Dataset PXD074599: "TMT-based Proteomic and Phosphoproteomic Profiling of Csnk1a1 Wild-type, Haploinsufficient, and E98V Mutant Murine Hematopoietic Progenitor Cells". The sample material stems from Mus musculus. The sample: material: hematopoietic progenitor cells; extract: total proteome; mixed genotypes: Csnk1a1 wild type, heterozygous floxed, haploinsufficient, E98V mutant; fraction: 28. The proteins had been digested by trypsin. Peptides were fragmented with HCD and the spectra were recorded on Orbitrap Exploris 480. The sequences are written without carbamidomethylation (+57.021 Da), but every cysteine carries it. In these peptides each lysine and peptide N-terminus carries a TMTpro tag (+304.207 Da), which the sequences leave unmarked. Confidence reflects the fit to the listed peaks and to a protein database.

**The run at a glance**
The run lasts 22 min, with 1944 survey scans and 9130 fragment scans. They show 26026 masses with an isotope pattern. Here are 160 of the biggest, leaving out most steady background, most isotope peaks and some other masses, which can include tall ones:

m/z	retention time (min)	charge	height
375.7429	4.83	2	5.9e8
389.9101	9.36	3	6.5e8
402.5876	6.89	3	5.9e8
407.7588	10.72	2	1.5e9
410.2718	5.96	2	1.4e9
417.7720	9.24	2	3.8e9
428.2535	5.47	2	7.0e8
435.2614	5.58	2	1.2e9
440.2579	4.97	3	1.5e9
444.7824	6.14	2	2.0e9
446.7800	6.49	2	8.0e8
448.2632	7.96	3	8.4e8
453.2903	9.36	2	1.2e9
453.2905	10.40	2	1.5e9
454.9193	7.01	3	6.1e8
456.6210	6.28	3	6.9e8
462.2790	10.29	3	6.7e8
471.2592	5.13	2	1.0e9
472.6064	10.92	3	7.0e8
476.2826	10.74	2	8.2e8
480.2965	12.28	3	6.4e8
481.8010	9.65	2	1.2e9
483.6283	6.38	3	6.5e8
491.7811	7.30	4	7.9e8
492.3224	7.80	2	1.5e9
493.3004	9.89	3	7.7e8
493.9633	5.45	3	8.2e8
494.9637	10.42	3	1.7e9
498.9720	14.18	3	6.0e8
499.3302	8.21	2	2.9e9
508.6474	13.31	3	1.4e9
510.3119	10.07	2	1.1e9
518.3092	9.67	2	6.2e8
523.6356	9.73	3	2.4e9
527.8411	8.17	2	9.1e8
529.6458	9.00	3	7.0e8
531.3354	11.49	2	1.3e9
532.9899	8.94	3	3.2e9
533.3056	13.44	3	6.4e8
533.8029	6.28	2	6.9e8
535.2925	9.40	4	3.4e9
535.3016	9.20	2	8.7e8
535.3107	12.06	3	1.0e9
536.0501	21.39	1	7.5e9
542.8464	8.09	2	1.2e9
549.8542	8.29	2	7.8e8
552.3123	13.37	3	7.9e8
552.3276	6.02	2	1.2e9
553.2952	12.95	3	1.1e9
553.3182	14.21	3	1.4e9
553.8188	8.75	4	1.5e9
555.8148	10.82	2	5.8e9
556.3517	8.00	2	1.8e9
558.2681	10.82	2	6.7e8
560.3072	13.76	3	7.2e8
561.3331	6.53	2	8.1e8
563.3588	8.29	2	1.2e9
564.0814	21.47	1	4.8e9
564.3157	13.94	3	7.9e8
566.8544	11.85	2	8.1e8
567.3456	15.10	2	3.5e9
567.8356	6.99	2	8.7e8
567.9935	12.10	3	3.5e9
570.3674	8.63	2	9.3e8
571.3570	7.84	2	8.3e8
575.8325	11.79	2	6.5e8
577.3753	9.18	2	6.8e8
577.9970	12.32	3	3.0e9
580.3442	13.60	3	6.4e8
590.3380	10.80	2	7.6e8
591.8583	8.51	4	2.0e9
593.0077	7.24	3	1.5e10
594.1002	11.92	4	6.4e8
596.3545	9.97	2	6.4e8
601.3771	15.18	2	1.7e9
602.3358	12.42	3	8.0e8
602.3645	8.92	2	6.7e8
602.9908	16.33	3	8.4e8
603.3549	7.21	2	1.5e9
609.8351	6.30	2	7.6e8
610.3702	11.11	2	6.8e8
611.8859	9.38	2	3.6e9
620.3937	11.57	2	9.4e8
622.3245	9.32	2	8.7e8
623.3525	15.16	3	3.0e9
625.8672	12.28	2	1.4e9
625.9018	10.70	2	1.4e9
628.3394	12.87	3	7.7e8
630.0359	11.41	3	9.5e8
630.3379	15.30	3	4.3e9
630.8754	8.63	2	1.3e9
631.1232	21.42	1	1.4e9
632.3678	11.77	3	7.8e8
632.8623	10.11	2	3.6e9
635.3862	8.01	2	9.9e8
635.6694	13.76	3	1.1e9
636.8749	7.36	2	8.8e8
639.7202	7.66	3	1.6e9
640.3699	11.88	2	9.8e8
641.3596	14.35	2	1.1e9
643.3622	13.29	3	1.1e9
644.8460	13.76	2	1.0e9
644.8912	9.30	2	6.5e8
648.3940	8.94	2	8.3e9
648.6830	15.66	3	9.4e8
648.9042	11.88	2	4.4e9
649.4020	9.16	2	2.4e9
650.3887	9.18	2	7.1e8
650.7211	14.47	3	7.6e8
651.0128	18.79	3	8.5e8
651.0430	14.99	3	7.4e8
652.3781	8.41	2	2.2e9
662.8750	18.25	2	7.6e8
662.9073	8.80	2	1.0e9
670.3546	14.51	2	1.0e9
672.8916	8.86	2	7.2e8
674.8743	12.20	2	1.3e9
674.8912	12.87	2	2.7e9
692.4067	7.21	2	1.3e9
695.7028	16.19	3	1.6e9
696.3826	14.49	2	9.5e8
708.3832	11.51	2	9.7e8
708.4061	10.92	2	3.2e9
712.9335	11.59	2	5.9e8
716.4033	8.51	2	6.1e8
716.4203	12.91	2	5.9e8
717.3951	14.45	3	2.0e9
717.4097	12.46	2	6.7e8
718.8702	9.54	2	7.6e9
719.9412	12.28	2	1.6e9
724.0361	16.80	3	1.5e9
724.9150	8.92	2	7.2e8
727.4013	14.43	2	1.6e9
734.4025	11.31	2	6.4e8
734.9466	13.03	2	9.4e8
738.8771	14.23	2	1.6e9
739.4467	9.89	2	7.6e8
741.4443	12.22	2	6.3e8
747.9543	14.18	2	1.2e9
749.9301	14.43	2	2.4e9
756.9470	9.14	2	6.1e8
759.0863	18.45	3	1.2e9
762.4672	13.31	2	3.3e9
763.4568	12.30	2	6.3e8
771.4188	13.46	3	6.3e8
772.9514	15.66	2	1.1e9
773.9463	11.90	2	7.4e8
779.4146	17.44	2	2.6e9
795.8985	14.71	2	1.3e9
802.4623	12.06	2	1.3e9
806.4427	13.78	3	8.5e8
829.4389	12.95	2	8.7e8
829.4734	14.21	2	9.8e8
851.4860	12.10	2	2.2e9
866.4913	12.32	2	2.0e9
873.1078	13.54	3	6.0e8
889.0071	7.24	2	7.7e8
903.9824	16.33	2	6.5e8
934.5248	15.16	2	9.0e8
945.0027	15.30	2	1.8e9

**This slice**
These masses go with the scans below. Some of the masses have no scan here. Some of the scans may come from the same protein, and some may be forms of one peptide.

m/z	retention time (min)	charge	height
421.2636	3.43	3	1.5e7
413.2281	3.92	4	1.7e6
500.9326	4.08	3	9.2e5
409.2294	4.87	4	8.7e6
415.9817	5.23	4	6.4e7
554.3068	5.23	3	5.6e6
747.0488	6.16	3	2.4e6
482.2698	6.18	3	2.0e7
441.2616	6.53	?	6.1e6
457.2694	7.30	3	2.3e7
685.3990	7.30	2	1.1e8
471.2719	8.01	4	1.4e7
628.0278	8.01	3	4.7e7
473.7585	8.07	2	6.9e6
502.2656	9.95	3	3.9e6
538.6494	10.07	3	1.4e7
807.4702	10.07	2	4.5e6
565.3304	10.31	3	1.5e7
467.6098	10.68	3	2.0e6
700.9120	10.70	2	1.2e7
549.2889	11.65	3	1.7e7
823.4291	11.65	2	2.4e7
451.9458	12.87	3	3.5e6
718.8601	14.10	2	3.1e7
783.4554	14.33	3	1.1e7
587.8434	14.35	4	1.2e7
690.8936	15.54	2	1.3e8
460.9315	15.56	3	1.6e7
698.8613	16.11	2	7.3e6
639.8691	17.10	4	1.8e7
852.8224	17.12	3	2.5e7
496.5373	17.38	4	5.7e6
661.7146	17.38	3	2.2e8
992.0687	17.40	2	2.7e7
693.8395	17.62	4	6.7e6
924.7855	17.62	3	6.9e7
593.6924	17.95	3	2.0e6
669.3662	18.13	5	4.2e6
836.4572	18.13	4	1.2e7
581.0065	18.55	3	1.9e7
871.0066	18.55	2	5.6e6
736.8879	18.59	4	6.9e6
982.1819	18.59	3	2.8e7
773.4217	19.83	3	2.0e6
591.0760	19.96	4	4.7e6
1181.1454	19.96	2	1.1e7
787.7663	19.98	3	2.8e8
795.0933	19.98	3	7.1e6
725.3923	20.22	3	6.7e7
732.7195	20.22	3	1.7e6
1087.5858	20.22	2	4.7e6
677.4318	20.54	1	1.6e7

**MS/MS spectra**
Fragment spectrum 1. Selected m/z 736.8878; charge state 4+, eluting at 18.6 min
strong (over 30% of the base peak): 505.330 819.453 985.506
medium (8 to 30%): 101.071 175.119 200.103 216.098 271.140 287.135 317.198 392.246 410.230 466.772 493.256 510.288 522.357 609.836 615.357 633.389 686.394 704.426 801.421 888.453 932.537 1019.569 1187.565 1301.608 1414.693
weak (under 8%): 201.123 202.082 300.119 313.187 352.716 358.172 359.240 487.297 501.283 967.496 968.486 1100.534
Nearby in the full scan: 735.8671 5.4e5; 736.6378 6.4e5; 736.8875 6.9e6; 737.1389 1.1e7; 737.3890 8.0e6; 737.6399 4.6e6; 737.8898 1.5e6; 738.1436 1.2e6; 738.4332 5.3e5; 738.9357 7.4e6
Candidate sequences:
1. SLQADISQAAQIINSDPSDAQQALR: very strong
Ion assignments:
ion	m/z
b5	819.453
y9	985.506
b2	505.330
y6	686.394
b3	633.389
immonium Q	101.071
y8	888.453
internal QA	200.103
b6	932.537
y9 2+	493.256
b1	392.246
y12	1301.608
y7	801.421
b4	704.426
internal QAA	271.140
y1	175.119
internal SQ	216.098
internal SQA	287.135
y11	1187.565
y5	615.357
b7	1019.569
y13	1414.693
y4	487.297
internal IS	201.123
y3	359.240
y9-H2O	967.496
y10	1100.534
internal LQA	313.187
internal SDP	300.119
internal NS	202.082
internal SQAA	358.172
y9-NH3	968.486

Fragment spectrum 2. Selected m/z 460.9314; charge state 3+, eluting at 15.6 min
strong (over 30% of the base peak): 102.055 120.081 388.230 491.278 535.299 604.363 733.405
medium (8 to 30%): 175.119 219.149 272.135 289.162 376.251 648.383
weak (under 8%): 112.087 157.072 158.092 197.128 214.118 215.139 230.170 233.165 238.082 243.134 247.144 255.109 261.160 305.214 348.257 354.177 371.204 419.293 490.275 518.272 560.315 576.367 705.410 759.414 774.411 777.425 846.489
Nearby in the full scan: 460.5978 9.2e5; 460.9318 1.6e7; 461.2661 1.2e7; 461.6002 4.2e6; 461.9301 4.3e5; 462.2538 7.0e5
Candidate sequences:
1. ADIELFVNR: very strong
Ion assignments:
ion	m/z
b2	491.278
immonium F	120.081
y4	535.299
immonium E	102.055
b4	733.405
b3	604.363
y3	388.230
y5	648.383
y1	175.119
y2-NH3	272.135
y2	289.162
b1	376.251
internal FV-CO	219.149
a4	705.410
y6	777.425
internal LF-CO	233.165
a3	576.367
y6-H2O	759.414
internal LF	261.160
y1-NH3	158.092
y3-NH3	371.204
internal IE-CO	215.139
intact tag	305.214
internal FV	247.144
y4-NH3	518.272
b5	846.489
immonium R-NH3	112.087
internal IE	243.134
internal VN	214.118
a1	348.257

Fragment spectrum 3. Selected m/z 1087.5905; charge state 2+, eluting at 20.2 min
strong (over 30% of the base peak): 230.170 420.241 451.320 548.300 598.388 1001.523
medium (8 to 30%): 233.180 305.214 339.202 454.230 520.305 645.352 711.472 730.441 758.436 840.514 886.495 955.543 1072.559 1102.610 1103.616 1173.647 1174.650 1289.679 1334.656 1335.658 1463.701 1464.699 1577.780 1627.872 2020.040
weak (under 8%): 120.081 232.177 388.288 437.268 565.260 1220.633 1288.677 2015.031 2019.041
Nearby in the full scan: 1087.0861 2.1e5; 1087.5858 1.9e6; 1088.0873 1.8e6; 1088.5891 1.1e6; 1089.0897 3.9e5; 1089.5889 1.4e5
Candidate sequences:
1. DQPLQDAFDELFK: strong
Ion assignments:
ion	m/z
b1	420.241
b2	548.300
y1	451.320
y2	598.388
b6	1001.523
intact tag	305.214
b4	758.436
a2	520.305
y4	840.514
b9 M+1	1335.658
b5	886.495
y3	711.472
a4	730.441
y7 M+1	1174.650
y5	955.543
b10 M+1	1464.699
y7	1173.647
b3	645.352
b7	1072.559
b9	1334.656
y8 M+1	1289.679
internal PLQD	454.230
y6 M+1	1103.616
internal QPL	339.202
y6	1102.610
b10	1463.701
y8	1288.677
immonium F	120.081

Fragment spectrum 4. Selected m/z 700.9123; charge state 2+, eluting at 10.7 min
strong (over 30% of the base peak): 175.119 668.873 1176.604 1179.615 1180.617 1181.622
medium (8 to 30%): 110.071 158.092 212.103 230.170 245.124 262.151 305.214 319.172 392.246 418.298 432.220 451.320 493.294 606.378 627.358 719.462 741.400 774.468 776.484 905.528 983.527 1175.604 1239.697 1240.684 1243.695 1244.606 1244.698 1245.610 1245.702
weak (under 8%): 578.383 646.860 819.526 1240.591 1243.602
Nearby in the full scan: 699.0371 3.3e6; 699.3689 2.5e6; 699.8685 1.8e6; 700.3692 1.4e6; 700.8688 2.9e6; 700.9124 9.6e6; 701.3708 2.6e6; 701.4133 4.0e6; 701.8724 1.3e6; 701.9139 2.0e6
Candidate sequences:
1. IIENPNIQR: strong
Ion assignments:
ion	m/z
y1	175.119
intact tag	305.214
y6	741.400
b4	774.468
b1	418.298
y1-NH3	158.092
y8	983.527
y5	627.358

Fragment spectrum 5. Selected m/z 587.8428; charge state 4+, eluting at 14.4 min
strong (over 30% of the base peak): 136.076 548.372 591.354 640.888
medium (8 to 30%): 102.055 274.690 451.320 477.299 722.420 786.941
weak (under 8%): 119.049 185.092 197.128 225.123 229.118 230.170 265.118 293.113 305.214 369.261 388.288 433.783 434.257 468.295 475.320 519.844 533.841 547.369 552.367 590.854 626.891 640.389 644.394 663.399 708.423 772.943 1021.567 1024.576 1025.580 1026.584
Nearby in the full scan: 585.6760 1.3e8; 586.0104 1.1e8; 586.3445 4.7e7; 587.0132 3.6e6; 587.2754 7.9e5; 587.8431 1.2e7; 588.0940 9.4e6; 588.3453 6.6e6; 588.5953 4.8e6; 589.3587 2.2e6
Candidate sequences:
1. KESLDVYELDPK: very strong
Ion assignments:
ion	m/z
b5 2+	591.354
y2	548.372
immonium Y	136.076
b6 2+	640.888
y2 2+	274.690
y1	451.320
b7 2+	722.420
immonium E	102.055
b8 2+	786.941
b3 2+	477.299
b4 2+	533.841
intact tag	305.214
y3	663.399
internal YE	293.113
b2 2+	433.783
internal YE-CO	265.118
internal LD	229.118
b1 2+	369.261
b3-H2O 2+	468.295

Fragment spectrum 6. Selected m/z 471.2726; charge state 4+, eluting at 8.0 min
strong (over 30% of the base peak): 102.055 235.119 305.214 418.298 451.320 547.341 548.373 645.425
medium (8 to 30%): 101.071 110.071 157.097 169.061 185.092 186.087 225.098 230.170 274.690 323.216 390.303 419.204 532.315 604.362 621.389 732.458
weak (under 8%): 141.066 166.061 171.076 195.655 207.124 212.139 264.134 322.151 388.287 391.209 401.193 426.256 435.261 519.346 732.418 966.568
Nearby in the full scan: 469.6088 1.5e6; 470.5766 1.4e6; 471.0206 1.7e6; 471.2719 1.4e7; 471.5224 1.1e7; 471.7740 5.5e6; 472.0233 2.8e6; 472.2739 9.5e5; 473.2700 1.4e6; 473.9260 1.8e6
Candidate sequences:
1. LEGQSPPHSPPK: very strong
Ion assignments:
ion	m/z
b1	418.298
y3	645.425
y2	548.373
b2	547.341
intact tag	305.214
immonium E	102.055
y1	451.320
internal PH	235.119
immonium H	110.071
a1	390.303
b3	604.362
y4	732.458
internal SP-CO	157.097
y3 2+	323.216
y7 2+	532.315
internal SPPH	419.204
immonium Q	101.071
internal GQ	186.087
y2 2+	274.690
internal SP	185.092
internal HS	225.098
internal PHS	322.151
internal PH-CO	207.124
a2	519.346
y5-H2O 2+	426.256
y6	966.568
b4	732.418
y5 2+	435.261

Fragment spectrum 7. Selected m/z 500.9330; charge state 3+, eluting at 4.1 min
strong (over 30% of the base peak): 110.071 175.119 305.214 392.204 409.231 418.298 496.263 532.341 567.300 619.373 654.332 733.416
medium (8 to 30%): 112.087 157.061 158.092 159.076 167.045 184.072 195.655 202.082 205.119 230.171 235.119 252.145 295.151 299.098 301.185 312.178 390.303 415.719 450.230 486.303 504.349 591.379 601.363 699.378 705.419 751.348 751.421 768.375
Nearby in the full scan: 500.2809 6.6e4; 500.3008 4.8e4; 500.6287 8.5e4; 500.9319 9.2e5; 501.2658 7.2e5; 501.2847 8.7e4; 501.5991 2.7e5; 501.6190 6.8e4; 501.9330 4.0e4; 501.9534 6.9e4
Candidate sequences:
1. LNSNNSASPHR: very strong
Ion assignments:
ion	m/z
y1	175.119
b1	418.298
b2	532.341
y4	496.263
y5	567.300
y3	409.231
y6	654.332
immonium H	110.071
intact tag	305.214
b3	619.373
b4	733.416
y3-NH3	392.204
y2	312.178
y7	768.375
internal PH	235.119
a1	390.303
y3 2+	205.119
b3-H2O	601.363
y2-NH3	295.151
internal NS	202.082
internal SA	159.076
internal NS-H2O	184.072
y7-NH3	751.348
y1-NH3	158.092
a3	591.379
immonium R-NH3	112.087
a4	705.419
a2	504.349

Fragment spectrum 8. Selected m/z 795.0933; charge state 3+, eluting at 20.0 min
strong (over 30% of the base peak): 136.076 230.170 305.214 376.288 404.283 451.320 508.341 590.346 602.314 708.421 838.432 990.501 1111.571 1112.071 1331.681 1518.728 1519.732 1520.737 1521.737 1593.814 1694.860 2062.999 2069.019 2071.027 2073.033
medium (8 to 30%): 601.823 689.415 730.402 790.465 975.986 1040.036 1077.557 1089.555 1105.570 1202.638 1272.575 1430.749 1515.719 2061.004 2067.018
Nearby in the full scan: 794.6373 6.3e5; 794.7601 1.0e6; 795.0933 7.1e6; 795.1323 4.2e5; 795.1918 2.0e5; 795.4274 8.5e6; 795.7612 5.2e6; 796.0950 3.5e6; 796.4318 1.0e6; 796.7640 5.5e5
Candidate sequences: none found

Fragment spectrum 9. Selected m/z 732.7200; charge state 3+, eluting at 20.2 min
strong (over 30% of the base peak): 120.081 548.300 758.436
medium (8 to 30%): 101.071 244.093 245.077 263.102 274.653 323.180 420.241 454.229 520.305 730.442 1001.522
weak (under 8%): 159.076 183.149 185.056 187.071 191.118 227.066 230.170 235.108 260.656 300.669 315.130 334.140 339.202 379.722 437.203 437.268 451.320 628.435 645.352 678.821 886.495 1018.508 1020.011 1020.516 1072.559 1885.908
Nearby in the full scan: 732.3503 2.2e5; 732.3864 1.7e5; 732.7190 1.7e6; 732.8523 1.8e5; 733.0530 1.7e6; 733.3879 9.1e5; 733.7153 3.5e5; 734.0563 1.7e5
Compared with scan 3, the neutral mass is about 21.97 Da heavier. The peaks in common include that scan's b1, b2, b3, b4, b5, b6, b7 and y1.
Candidate sequences:
1. DQPLQDAFDELFK, carrying a sodium ion in place of a proton (+21.982 Da) at an undetermined site: strong
Ion assignments:
ion	m/z
b2	548.300
immonium F	120.081
b4	758.436
b1	420.241
internal QD	244.093
a4	730.442
internal PLQD	454.229
b6	1001.522
immonium Q	101.071
a2	520.305
b3	645.352
b5	886.495
internal QPL	339.202
b7	1072.559
internal DA	187.071
internal QDA	315.130
y1	451.320
internal DA-CO	159.076
internal DAF	334.140

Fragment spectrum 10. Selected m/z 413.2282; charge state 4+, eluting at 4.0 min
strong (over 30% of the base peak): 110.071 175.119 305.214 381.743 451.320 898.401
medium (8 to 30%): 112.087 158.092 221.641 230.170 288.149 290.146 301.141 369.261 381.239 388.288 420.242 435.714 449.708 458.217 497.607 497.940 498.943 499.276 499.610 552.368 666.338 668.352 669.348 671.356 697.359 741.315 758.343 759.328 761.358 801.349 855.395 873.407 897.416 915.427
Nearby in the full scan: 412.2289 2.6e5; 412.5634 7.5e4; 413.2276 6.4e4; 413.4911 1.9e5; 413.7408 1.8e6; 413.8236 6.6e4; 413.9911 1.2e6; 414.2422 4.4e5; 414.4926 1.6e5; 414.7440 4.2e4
Candidate sequences:
1. DGM[Oxidation]HHTVTK: very strong
Ion assignments:
ion	m/z
immonium H	110.071
intact tag	305.214
y1	451.320
y2	552.368
b4	761.358
b5 2+	449.708
b4-CH4SO	697.359
b1	420.242

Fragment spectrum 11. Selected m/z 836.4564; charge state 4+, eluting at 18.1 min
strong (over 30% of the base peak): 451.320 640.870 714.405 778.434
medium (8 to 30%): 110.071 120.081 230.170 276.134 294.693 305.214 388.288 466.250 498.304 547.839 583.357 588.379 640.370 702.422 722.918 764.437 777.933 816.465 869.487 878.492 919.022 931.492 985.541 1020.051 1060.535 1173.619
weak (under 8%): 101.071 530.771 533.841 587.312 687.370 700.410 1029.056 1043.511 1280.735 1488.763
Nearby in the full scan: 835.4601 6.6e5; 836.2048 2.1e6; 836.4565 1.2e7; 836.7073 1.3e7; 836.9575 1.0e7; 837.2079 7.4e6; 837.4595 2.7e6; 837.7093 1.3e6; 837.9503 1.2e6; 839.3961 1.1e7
Candidate sequences:
1. KEEVADFQLSVDSLLEDNNHK: very strong
Ion assignments:
ion	m/z
b6 2+	640.870
b8 2+	778.434
y1	451.320
b7 2+	714.405
b10-H2O 2+	869.487
y2	588.379
immonium F	120.081
b3 2+	498.304
b4 2+	547.839
y6	1060.535
b5 2+	583.357
b10 2+	878.492
immonium H	110.071
b12 2+	985.541
y7	1173.619
y5	931.492
y2 2+	294.693
intact tag	305.214
y4	816.465
b13-H2O 2+	1020.051
y3	702.422
b11-H2O 2+	919.022
y5 2+	466.250
internal FQ	276.134
immonium Q	101.071
b13 2+	1029.056
y10	1488.763
y6-NH3	1043.511
y7 2+	587.312
b6	1280.735
y9 2+	687.370
y6 2+	530.771

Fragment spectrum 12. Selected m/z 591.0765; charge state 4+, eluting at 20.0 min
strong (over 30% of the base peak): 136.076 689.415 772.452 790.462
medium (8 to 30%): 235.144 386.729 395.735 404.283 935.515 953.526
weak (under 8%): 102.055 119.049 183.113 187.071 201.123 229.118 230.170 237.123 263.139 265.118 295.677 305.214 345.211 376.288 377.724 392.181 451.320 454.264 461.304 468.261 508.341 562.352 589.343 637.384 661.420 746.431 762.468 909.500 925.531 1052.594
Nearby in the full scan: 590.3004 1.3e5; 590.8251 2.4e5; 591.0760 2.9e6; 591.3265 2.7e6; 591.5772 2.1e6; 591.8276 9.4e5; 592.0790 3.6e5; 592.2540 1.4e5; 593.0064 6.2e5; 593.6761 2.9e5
Candidate sequences:
1. VGEVTYVELLMDAEGK: very strong
Ion assignments:
ion	m/z
immonium Y	136.076
b5-H2O	772.452
b5	790.462
b4	689.415
b6	953.526
b1	404.283
b6-H2O	935.515
internal YV-CO	235.144
internal EV	229.118
a6	925.531
y2	508.341
immonium E	102.055
internal VT-H2O	183.113
b2	461.304
internal TY-CO	237.123
internal YV	263.139
a4	661.420
a3	562.352
internal TY	265.118
intact tag	305.214
y3	637.384
a5	762.468
internal GE	187.071
internal VT	201.123
a1	376.288
internal YVE	392.181
y1	451.320
b7	1052.594

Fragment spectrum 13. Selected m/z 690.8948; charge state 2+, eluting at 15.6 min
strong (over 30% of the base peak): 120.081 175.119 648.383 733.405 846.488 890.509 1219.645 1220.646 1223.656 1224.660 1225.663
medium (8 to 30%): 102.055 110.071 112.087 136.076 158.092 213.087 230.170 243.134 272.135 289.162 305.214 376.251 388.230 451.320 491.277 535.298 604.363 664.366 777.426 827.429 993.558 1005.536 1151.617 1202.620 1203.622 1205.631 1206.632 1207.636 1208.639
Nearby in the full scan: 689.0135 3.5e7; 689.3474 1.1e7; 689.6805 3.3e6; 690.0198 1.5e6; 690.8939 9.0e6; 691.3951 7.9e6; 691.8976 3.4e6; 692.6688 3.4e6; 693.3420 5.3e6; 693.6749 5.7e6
Same neutral mass as scan 2, in a different charge state and at about the same time. Shared peaks include scan 2's b4, b5, y1, y2, y3, y4, y5 and y6.
Candidate sequences:
1. ADIELFVNR: very strong
Ion assignments:
ion	m/z
y7	890.509
y1	175.119
b4	733.405
y5	648.383
immonium F	120.081
b5	846.488
b2	491.277
y2-NH3	272.135
intact tag	305.214
y8	1005.536
immonium E	102.055
b6	993.558
b3	604.363
y1-NH3	158.092
b1	376.251
immonium R-NH3	112.087
y2	289.162
y4	535.298
y6	777.426
internal IE	243.134
y3	388.230

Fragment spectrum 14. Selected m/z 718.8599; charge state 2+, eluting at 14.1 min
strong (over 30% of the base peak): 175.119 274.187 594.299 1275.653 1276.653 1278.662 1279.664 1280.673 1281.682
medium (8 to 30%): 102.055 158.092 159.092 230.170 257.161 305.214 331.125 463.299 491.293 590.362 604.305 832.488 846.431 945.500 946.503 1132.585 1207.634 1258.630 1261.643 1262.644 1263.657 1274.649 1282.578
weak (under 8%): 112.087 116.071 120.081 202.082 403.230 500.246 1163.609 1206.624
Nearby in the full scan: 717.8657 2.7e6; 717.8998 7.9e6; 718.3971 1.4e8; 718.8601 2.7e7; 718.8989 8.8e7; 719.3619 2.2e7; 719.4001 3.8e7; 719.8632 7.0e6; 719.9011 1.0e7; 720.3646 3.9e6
Candidate sequences:
1. FFEDGQSFR: strong
Ion assignments:
ion	m/z
y1	175.119
y5	594.299
intact tag	305.214
y1-NH3	158.092
immonium E	102.055
immonium F	120.081
immonium R-NH3	112.087

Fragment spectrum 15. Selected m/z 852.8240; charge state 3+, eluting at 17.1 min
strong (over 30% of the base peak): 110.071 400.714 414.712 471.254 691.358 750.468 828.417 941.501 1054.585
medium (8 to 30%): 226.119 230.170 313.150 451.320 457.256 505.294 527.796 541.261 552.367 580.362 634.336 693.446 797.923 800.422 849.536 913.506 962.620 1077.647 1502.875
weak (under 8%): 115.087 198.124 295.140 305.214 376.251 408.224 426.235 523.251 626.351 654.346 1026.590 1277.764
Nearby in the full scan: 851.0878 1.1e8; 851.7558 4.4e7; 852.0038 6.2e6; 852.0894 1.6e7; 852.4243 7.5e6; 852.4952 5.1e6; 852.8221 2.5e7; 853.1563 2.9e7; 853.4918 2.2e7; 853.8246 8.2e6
Candidate sequences:
1. AEEGHLIPQSLDLVGLEK: very strong
Ion assignments:
ion	m/z
b5 2+	414.712
b4	691.358
y4	750.468
b5	828.417
immonium H	110.071
b6	941.501
b7	1054.585
b6 2+	471.254
y1	451.320
internal PQSLD	541.261
internal PQ	226.119
y5	849.536
y2	580.362
a5	800.422
internal PQS	313.150
b3	634.336
b7 2+	527.796
a6	913.506
y3	693.446
y6	962.620
b2	505.294
y7	1077.647
b12 2+	797.923
y11	1502.875
internal PQS-H2O	295.140
intact tag	305.214
y16 2+	1026.590
internal PQSLDL	654.346
b1	376.251
y9	1277.764
internal PQ-CO	198.124
internal IPQS	426.235

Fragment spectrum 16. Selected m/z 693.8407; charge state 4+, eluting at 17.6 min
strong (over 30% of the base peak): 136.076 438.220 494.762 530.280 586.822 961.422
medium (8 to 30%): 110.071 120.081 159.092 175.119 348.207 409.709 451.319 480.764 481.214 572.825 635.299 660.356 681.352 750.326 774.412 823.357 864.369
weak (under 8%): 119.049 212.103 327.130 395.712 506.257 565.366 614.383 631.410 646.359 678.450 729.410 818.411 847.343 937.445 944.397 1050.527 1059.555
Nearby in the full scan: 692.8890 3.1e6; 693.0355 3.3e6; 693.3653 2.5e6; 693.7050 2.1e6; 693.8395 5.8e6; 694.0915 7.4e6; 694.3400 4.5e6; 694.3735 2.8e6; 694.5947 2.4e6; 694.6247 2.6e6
Candidate sequences:
1. DNFHGLAIFLDTYPNDETTER: very strong
Ion assignments:
ion	m/z
b7 2+	530.280
immonium Y	136.076
y8	961.422
b5 2+	438.220
b6 2+	494.762
b8 2+	586.822
y7	864.369
immonium F	120.081
b9 2+	660.356
b4 2+	409.709
b3	681.352
immonium H	110.071
y5	635.299
y6	750.326
y8 2+	481.214
y1	175.119
b11 2+	774.412
y4	506.257
internal PN	212.103
b4	818.411
internal PND	327.130
y8-NH3	944.397
y7-NH3	847.343
b7	1059.555

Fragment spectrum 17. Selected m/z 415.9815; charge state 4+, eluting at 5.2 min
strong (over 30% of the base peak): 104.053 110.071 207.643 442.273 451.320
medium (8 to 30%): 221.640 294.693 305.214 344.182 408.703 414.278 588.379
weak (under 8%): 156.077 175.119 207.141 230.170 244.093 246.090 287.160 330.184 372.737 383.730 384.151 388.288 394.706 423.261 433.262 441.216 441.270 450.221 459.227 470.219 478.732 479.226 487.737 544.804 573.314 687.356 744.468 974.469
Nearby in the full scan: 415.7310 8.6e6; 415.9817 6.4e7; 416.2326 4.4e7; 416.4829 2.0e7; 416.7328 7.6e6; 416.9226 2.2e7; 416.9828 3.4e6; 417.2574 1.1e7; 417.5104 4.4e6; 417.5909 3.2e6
Candidate sequences:
1. HMNETGVHK: very strong
Ion assignments:
ion	m/z
immonium H	110.071
b1	442.273
y1	451.320
immonium M	104.053
y2 2+	294.693
b1 2+	221.640
intact tag	305.214
b3 2+	344.182
a1	414.278
y2	588.379
b4 2+	408.703
b6 2+	487.737
b5-H2O 2+	450.221
b2	573.314
b6-H2O 2+	478.732
internal NE	244.093
b2 2+	287.160
y5 2+	423.261
b6-NH3 2+	479.226
y7 2+	544.804
y4 2+	372.737
internal MN	246.090
b3	687.356
b5 2+	459.227
y4	744.468
b6	974.469

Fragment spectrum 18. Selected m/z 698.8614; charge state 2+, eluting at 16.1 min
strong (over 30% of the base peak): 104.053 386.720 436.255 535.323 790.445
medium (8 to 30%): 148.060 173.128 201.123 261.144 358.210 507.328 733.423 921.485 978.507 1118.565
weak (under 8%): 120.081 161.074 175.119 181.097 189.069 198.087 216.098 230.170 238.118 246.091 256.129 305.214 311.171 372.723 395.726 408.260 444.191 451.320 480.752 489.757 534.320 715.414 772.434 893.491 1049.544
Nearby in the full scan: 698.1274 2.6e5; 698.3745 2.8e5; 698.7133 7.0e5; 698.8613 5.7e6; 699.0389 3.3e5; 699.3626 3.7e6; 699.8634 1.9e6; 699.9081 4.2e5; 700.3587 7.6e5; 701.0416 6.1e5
Candidate sequences:
1. MVPTGMGASLE: very strong
Ion assignments:
ion	m/z
b2	535.323
b5	790.445
b1	436.255
immonium M	104.053
internal SL-CO	173.128
b4	733.423
y1	148.060
y2	261.144
a2	507.328
internal SL	201.123
b7	978.507
b9-H2O	1118.565
b6	921.485
internal PTG-H2O	238.118
internal GAS-H2O	198.087
a1	408.260
internal GM	189.069
b5-H2O	772.434
internal GAS	216.098
intact tag	305.214
a6	893.491
internal PTGMG	444.191
internal GMG	246.091
internal PTG	256.129
b8	1049.544
internal GM-CO	161.074
b4-H2O	715.414

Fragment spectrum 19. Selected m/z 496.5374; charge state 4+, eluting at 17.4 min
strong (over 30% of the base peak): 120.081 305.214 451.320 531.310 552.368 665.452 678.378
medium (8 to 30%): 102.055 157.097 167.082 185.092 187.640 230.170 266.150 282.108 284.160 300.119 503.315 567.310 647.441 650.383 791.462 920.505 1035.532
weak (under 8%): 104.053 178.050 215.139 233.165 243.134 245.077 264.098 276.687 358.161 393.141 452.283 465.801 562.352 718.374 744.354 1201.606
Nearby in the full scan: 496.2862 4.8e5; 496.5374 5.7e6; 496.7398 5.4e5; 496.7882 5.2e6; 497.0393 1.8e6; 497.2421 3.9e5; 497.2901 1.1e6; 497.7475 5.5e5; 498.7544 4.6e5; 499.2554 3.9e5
Candidate sequences:
1. PEFLEDPSVLTK: very strong
Ion assignments:
ion	m/z
immonium F	120.081
b2	531.310
b3	678.378
y2	552.368
y1	451.320
intact tag	305.214
y3	665.452
internal PS-H2O	167.082
b6	1035.532
internal PS	185.092
internal DPS-H2O	282.108
a3	650.383
b4	791.462
y3-H2O	647.441
b5	920.505
a2	503.315
internal PS-CO	157.097
internal PSV-H2O	266.150
immonium E	102.055
internal PSV	284.160
internal DPS	300.119
y2 2+	276.687
internal LED	358.161
internal LT	215.139
internal ED	245.077
b8-H2O	1201.606
internal LE	243.134
y6-H2O 2+	465.801

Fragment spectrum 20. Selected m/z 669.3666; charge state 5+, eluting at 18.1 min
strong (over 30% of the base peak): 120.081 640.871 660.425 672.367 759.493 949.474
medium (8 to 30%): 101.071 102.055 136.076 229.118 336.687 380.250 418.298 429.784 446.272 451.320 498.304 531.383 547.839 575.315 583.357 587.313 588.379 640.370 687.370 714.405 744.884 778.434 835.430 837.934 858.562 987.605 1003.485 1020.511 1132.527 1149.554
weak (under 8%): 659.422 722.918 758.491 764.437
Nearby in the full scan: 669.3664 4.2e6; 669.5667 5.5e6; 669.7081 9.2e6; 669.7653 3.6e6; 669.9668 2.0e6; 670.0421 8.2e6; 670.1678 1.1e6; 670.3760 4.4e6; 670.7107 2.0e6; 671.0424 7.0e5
The same neutral mass as scan 11, in a different charge state and at about the same time. Recurring here: that scan's b5 2+, b6 2+, b7 2+, b8 2+, y1, y2, y7 2+ and y9 2+.
Candidate sequences:
1. KEEVADFQLSVDSLLEDNNHK: very strong
Ion assignments:
ion	m/z
b6 2+	640.871
immonium F	120.081
b8 2+	778.434
b7 2+	714.405
b4 2+	547.839
b3 2+	498.304
immonium E	102.055
y1	451.320
b5 2+	583.357
y10 2+	744.884
y7 2+	587.313
y2	588.379
y9 2+	687.370
immonium Q	101.071
y12 2+	837.934

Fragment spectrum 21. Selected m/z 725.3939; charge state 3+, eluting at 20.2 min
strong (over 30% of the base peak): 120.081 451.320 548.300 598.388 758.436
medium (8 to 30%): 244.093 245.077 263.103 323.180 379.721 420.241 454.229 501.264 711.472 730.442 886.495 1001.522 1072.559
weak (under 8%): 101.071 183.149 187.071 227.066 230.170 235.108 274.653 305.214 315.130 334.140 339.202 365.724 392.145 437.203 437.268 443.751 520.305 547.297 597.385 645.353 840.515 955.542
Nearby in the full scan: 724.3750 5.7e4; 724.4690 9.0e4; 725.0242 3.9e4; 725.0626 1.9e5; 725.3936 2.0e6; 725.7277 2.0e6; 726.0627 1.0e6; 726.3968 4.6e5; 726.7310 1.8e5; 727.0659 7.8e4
The same neutral mass as scan 3, in a different charge state and at about the same time. Shared peaks include that scan's b5, b6, b7, y1, y2, y3, y4 and y5.
Candidate sequences:
1. DQPLQDAFDELFK: very strong
Ion assignments:
ion	m/z
b2	548.300
y2	598.388
b4	758.436
y1	451.320
immonium F	120.081
b1	420.241
internal QD	244.093
b6	1001.522
b5	886.495
y3	711.472
internal PLQD	454.229
b7	1072.559
internal FD	263.103
internal DE	245.077
a4	730.442
y5	955.542
immonium Q	101.071
internal QDA	315.130
a2	520.305
y4	840.515
internal QPL	339.202
b3	645.353
internal FDE	392.145
intact tag	305.214
internal DAF	334.140
internal DE-H2O	227.066
internal DA	187.071
internal FD-CO	235.108

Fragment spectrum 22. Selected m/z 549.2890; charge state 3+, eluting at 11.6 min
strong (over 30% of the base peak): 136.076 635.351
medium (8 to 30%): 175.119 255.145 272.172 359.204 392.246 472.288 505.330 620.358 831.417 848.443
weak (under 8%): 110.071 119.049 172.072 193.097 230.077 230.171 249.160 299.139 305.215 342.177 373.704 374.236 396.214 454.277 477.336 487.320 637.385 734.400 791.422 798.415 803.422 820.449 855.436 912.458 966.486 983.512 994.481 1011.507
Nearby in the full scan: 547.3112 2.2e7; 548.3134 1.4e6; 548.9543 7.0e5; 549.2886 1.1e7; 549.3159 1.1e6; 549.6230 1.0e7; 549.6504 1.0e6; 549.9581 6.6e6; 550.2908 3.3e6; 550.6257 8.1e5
Candidate sequences:
1. SLDNGGYYISPR: very strong
Ion assignments:
ion	m/z
immonium Y	136.076
y5	635.351
y4	472.288
b3	620.358
y3	359.204
b6	848.443
y2-NH3	255.145
b1	392.246
y1	175.119
b2	505.330
b6-NH3	831.417
y2	272.172
y6	798.415
y3-NH3	342.177
y7	855.436
b5	791.422
y8	912.458
intact tag	305.215
a7	983.512
b4	734.400
b7	1011.507
internal DN	230.077
b2-H2O	487.320
b7-NH3	994.481
a2	477.336
a6	820.449
internal NG	172.072
y4-H2O	454.277

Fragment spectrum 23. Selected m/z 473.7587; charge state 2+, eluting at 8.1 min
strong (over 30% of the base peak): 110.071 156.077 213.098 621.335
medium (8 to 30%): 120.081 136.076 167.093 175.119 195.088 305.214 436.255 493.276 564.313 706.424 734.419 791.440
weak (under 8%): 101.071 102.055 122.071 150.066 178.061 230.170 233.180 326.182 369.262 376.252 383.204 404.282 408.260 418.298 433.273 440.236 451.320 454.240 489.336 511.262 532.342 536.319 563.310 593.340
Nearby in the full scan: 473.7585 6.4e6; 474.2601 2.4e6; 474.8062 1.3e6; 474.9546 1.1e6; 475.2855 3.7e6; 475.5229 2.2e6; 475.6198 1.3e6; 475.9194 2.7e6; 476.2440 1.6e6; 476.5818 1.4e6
Candidate sequences:
1. MGAGLGH: very strong
Ion assignments:
ion	m/z
immonium H	110.071
y1	156.077
b4	621.335
y2	213.098
b3	564.313
a5	706.424
y2-H2O	195.088
b2	493.276
intact tag	305.214
b5	734.419
b1	436.255
b6	791.440
a3	536.319
a1	408.260
y4	383.204
y6	511.262
y3	326.182
a4	593.340
y5	454.240

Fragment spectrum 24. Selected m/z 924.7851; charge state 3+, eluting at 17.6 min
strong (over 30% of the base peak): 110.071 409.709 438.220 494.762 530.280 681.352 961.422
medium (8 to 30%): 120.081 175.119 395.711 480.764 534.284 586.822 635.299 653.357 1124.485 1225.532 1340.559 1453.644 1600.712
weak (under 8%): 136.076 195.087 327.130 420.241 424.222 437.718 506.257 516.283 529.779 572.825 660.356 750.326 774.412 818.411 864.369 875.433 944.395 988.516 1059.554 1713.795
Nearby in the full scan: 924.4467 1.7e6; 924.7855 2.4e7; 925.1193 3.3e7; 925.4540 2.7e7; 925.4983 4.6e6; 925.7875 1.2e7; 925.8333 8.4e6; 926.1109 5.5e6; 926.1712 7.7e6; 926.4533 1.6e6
The same neutral mass as scan 16, in a different charge state and at about the same time. Recurring here: scan 16's b9 2+, b11 2+, y1, y4, y5, y6, y7 and y8.
Candidate sequences:
1. DNFHGLAIFLDTYPNDETTER: very strong
Ion assignments:
ion	m/z
b5 2+	438.220
b7 2+	530.280
b6 2+	494.762
immonium H	110.071
b3	681.352
y8	961.422
b4 2+	409.709
y10	1225.532
y5	635.299
b8 2+	586.822
y11	1340.559
y1	175.119
y13	1600.712
a3	653.357
y12	1453.644
b2	534.284
y9	1124.485
immonium F	120.081
b4	818.411
y4	506.257
b9 2+	660.356
y8-NH3	944.395
b1	420.241
b7	1059.554
b5	875.433
b6	988.516
y7	864.369
internal HG	195.087
b11 2+	774.412
y14	1713.795
internal PND	327.130
y6	750.326
immonium Y	136.076

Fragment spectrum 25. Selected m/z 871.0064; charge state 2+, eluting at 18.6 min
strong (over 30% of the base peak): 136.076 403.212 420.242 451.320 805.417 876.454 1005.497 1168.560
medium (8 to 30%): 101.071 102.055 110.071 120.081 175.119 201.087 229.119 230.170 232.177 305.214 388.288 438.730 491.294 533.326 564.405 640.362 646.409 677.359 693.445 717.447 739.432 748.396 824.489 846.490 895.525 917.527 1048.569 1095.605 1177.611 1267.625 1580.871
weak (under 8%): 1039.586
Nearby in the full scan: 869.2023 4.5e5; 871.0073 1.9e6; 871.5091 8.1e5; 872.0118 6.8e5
Candidate sequences:
1. DLIAEAMEIK: very strong
Ion assignments:
ion	m/z
y1	451.320
b1	420.242
b2	533.326
intact tag	305.214
b3	646.409
immonium E	102.055
b5	846.490
b8	1177.611
y2	564.405
b6	917.527
b7	1048.569
y7	1095.605
y3	693.445
y5	895.525
y4	824.489
b4	717.447

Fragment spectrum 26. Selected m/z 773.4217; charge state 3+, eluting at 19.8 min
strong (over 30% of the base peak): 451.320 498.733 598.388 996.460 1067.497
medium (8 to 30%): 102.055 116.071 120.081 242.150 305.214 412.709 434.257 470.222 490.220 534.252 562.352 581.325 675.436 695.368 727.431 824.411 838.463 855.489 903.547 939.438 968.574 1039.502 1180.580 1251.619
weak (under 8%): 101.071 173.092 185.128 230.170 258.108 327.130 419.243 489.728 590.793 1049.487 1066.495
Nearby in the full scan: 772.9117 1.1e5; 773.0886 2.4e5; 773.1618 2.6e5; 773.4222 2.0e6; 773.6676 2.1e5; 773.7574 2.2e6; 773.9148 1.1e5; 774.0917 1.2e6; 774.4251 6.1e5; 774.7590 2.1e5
Candidate sequences:
1. EFNEDGALAVLQQ[Deamidated]FK: very strong
Ion assignments:
ion	m/z
b7	1067.497
y2	598.388
y1	451.320
b6	996.460
y3	727.431
b3	695.368
y4	855.489
b1	434.257
b9	1251.619
b8	1180.580
y5	968.574
b2	581.325
b5	939.438
y4-NH3	838.463
immonium F	120.081
a7	1039.502
b4	824.411
internal LQ	242.150
immonium E	102.055
intact tag	305.214
internal QQ[Deamidated]	258.108
b7-H2O	1049.487
immonium Q	101.071
internal AL	185.128

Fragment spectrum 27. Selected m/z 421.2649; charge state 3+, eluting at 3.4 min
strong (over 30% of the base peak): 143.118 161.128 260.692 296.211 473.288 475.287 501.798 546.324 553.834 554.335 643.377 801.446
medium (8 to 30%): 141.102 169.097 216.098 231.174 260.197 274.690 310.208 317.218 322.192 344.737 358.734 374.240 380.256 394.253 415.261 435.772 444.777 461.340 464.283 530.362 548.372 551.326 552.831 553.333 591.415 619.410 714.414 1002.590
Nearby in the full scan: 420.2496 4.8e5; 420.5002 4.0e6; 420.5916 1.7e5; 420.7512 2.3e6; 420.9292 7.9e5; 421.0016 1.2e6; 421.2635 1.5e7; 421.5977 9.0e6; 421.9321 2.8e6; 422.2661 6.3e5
Candidate sequences: unknown

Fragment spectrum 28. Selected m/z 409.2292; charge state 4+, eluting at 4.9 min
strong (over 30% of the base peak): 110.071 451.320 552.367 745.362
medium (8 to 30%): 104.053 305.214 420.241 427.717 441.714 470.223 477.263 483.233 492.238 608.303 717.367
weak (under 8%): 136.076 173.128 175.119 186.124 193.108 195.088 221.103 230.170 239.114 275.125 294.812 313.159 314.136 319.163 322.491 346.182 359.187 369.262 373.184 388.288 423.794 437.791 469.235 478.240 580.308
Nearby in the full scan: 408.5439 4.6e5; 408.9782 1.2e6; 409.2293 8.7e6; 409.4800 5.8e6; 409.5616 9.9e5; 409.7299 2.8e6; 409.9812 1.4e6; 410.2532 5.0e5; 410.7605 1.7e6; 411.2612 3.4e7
Compared with scan 10, this peptide measures about 16.00 Da lighter. The peaks in common include that scan's b1, y1 and y2. Moved by the same mass, divided by the ion's charge: scan 10's b4 to 745.362, b5 2+ to 441.714.
Candidate sequences:
1. DGMHHTVTK: very strong
Ion assignments:
ion	m/z
immonium H	110.071
b4	745.362
y1	451.320
y2	552.367
b3	608.303
b6-H2O 2+	483.233
b2	477.263
b1	420.241
a4	717.367
intact tag	305.214
b5 2+	441.714
b6 2+	492.238
immonium M	104.053
a3	580.308
internal HT-H2O	221.103
internal HT	239.114
b4 2+	373.184
internal HH	275.125
b5 3+	294.812

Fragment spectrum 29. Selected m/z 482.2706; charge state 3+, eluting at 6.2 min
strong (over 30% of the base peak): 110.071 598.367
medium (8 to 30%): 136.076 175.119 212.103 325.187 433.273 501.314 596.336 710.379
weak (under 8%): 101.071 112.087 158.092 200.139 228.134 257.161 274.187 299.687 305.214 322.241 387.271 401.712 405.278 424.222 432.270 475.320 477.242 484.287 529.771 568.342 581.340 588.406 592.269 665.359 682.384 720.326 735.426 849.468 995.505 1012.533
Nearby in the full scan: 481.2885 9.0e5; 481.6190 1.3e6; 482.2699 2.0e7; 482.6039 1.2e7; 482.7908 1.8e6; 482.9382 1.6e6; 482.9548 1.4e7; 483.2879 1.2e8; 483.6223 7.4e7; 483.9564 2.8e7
Candidate sequences:
1. QYNHPNIVR: very strong
Ion assignments:
ion	m/z
immonium H	110.071
y5	598.367
b1	433.273
b3	710.379
y1	175.119
internal PN	212.103
immonium Y	136.076
y4	501.314
b2	596.336
internal PNI	325.187
y8	1012.533
y6	735.426
a3	682.384
y5-NH3	581.340
y4-NH3	484.287
y7	849.468
intact tag	305.214
y3	387.271
b6 2+	529.771
y2-NH3	257.161
y2	274.187
y1-NH3	158.092
y5 2+	299.687
a1	405.278
a2	568.342
y8-NH3	995.505
internal NI	228.134
b4 2+	424.222
immonium R-NH3	112.087
internal NI-CO	200.139
immonium Q	101.071

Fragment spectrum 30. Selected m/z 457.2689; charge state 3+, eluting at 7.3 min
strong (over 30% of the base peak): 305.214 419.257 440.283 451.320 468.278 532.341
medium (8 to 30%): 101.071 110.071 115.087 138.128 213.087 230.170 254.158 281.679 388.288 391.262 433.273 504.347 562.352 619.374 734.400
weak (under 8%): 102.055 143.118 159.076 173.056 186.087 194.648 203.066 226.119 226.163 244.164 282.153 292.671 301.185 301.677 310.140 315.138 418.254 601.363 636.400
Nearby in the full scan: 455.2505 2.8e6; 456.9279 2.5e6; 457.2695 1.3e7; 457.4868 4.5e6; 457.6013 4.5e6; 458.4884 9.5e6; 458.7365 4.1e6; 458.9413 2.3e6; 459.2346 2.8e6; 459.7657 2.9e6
Candidate sequences:
1. NLSDGQK: strong
Ion assignments:
ion	m/z
b1	419.257
y1	451.320
intact tag	305.214
b2	532.341
a2	504.347
b3	619.374
b4	734.400
y2-NH3	562.352
y2-NH3 2+	281.679
a1	391.262
immonium Q	101.071
y3	636.400
b3-H2O	601.363
internal GQ	186.087
y1 2+	226.163
internal DG	173.056
internal SD	203.066

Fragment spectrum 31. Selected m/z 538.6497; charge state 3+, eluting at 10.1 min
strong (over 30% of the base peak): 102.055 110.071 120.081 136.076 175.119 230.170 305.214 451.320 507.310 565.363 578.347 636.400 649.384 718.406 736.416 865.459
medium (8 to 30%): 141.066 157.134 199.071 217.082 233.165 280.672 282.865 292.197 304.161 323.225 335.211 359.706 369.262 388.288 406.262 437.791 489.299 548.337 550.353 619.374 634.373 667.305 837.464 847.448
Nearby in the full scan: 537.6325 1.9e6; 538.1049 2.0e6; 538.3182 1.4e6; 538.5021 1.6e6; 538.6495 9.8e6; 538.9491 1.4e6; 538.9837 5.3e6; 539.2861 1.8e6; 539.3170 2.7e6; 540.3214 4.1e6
Candidate sequences:
1. TTAASELANK: very strong
Ion assignments:
ion	m/z
b6	865.459
b3	578.347
immonium E	102.055
y1	451.320
y2	565.363
b4	649.384
b5-H2O	718.406
y3	636.400
intact tag	305.214
b5	736.416
b2	507.310
b1	406.262
b6-H2O	847.448
internal SE-H2O	199.071
a6	837.464
internal SE	217.082
y2-NH3	548.337
b2-H2O	489.299
y3-NH3	619.374
a3	550.353

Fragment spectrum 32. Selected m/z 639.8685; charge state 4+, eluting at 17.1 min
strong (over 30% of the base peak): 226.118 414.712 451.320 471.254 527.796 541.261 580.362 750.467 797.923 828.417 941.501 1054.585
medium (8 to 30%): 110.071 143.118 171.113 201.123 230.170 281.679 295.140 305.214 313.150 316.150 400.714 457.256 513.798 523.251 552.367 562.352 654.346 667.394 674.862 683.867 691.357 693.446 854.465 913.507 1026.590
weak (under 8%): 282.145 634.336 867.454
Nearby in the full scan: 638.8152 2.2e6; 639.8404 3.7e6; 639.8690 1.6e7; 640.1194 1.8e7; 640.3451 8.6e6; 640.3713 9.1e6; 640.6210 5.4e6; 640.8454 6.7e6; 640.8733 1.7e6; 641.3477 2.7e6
Same neutral mass as scan 15, at another charge and at about the same time. Shared peaks include that scan's b7, b7 2+, b12 2+, y1, y2, y3, y4 and y16 2+.
Candidate sequences:
1. AEEGHLIPQSLDLVGLEK: very strong
Ion assignments:
ion	m/z
b7	1054.585
b5 2+	414.712
internal PQSLD	541.261
y1	451.320
b6 2+	471.254
y2	580.362
y4	750.467
b6	941.501
b7 2+	527.796
b12 2+	797.923
b5	828.417
internal PQ	226.118
internal GL-CO	143.118
b4	691.357
internal PQS	313.150
immonium H	110.071
b10-H2O 2+	674.862
y3	693.446
internal PQS-H2O	295.140
y2-H2O	562.352
intact tag	305.214
b10 2+	683.867
y2-H2O 2+	281.679
internal PQSLDL	654.346
internal SL	201.123
a6	913.507
y16 4+	513.798
y16 2+	1026.590
b13 2+	854.465
internal GL	171.113
internal SLD	316.150
b3	634.336

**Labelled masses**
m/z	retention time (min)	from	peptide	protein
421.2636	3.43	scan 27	unknown	-
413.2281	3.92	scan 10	DGM[Oxidation]HHTVTK	Btaf1
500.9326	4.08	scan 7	LNSNNSASPHR	Ranbp2
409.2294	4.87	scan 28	DGMHHTVTK	Btaf1
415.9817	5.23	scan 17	HMNETGVHK	Btaf1
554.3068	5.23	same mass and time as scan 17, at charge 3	HMNETGVHK	Btaf1
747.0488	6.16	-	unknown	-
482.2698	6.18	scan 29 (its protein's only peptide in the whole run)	QYNHPNIVR	Fes (rests on one peptide)
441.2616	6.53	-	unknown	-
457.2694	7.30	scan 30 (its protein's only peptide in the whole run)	NLSDGQK	Abcf2 (rests on one peptide)
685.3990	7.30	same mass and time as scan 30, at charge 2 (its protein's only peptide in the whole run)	NLSDGQK	Abcf2 (rests on one peptide)
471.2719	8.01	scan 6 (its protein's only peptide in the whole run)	LEGQSPPHSPPK	Ecsit (rests on one peptide)
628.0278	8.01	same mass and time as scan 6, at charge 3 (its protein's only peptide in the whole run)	LEGQSPPHSPPK	Ecsit (rests on one peptide)
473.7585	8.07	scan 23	MGAGLGH	Hnrnpm
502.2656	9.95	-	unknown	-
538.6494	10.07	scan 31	TTAASELANK	Ranbp2
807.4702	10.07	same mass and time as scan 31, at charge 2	TTAASELANK	Ranbp2
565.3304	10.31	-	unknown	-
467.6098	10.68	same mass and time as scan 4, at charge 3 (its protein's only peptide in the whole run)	IIENPNIQR	Atad5 (rests on one peptide)
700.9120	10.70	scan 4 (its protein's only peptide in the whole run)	IIENPNIQR	Atad5 (rests on one peptide)
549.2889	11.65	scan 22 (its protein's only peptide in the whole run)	SLDNGGYYISPR	Blk (or a close relative) (rests on one peptide)
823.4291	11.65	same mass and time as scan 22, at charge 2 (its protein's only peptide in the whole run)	SLDNGGYYISPR	Blk (or a close relative) (rests on one peptide)
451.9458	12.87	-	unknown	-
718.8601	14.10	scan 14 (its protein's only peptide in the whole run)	FFEDGQSFR	Adgre1 (rests on one peptide)
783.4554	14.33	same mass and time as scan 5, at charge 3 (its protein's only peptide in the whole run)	KESLDVYELDPK	Asah1 (rests on one peptide)
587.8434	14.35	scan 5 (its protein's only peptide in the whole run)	KESLDVYELDPK	Asah1 (rests on one peptide)
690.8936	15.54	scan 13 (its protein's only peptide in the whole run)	ADIELFVNR	Tm9sf2 (rests on one peptide)
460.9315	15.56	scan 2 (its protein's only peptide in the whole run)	ADIELFVNR	Tm9sf2 (rests on one peptide)
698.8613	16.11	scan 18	MVPTGMGASLE	Hnrnpm
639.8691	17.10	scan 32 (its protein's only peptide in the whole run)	AEEGHLIPQSLDLVGLEK	Tdp2 (rests on one peptide)
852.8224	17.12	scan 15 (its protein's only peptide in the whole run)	AEEGHLIPQSLDLVGLEK	Tdp2 (rests on one peptide)
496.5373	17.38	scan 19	PEFLEDPSVLTK	Tmpo
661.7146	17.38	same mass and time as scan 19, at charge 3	PEFLEDPSVLTK	Tmpo
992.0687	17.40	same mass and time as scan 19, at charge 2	PEFLEDPSVLTK	Tmpo
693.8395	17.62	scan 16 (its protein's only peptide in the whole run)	DNFHGLAIFLDTYPNDETTER	Lman2 (rests on one peptide)
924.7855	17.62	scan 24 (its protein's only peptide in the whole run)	DNFHGLAIFLDTYPNDETTER	Lman2 (rests on one peptide)
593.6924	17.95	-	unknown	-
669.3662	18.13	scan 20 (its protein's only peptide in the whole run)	KEEVADFQLSVDSLLEDNNHK	Rars2 (rests on one peptide)
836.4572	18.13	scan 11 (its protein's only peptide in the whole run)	KEEVADFQLSVDSLLEDNNHK	Rars2 (rests on one peptide)
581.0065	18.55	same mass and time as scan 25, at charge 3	DLIAEAMEIK	Stk3
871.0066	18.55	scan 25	DLIAEAMEIK	Stk3
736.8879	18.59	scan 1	SLQADISQAAQIINSDPSDAQQALR	Tmpo
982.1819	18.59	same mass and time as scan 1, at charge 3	SLQADISQAAQIINSDPSDAQQALR	Tmpo
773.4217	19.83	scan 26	EFNEDGALAVLQQ[Deamidated]FK	Syncrip
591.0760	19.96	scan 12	VGEVTYVELLMDAEGK	Hnrnpm
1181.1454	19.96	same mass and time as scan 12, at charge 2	VGEVTYVELLMDAEGK	Hnrnpm
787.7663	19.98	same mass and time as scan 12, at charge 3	VGEVTYVELLMDAEGK	Hnrnpm
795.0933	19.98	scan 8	unknown	-
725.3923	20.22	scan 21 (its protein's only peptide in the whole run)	DQPLQDAFDELFK	Parvg (rests on one peptide)
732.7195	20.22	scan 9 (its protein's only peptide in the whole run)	DQPLQDAFDELFK with a sodium ion in place of a proton (+21.982 Da) (unlocalised)	Parvg (rests on one peptide)
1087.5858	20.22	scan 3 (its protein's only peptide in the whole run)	DQPLQDAFDELFK	Parvg (rests on one peptide)
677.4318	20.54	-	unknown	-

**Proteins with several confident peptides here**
- Scans 1 and 19: 2 peptides of Lamina-associated polypeptide 2, isoforms alpha/zeta (Tmpo, Q61033). These scans cover residues 2-13 and 591-615 of its 693 residues.
- Scans 7 and 31: 2 peptides of E3 SUMO-protein ligase RanBP2 (Ranbp2, Q9ERU9). These scans cover residues 830-840 and 1137-1146 of its 3053 residues.
- Scans 10, 17 and 28: 2 peptides of B-TFIID TATA-box binding protein associated factor 1 (Btaf1, E9QAE3). These scans cover residues 380-388 and 957-965 of its 1848 residues.
- Scans 12, 18 and 23: 3 peptides of Heterogeneous nuclear ribonucleoprotein M (Hnrnpm, Q9D0E1). These scans cover residues 94-109, 418-424 and 531-541 of its 729 residues.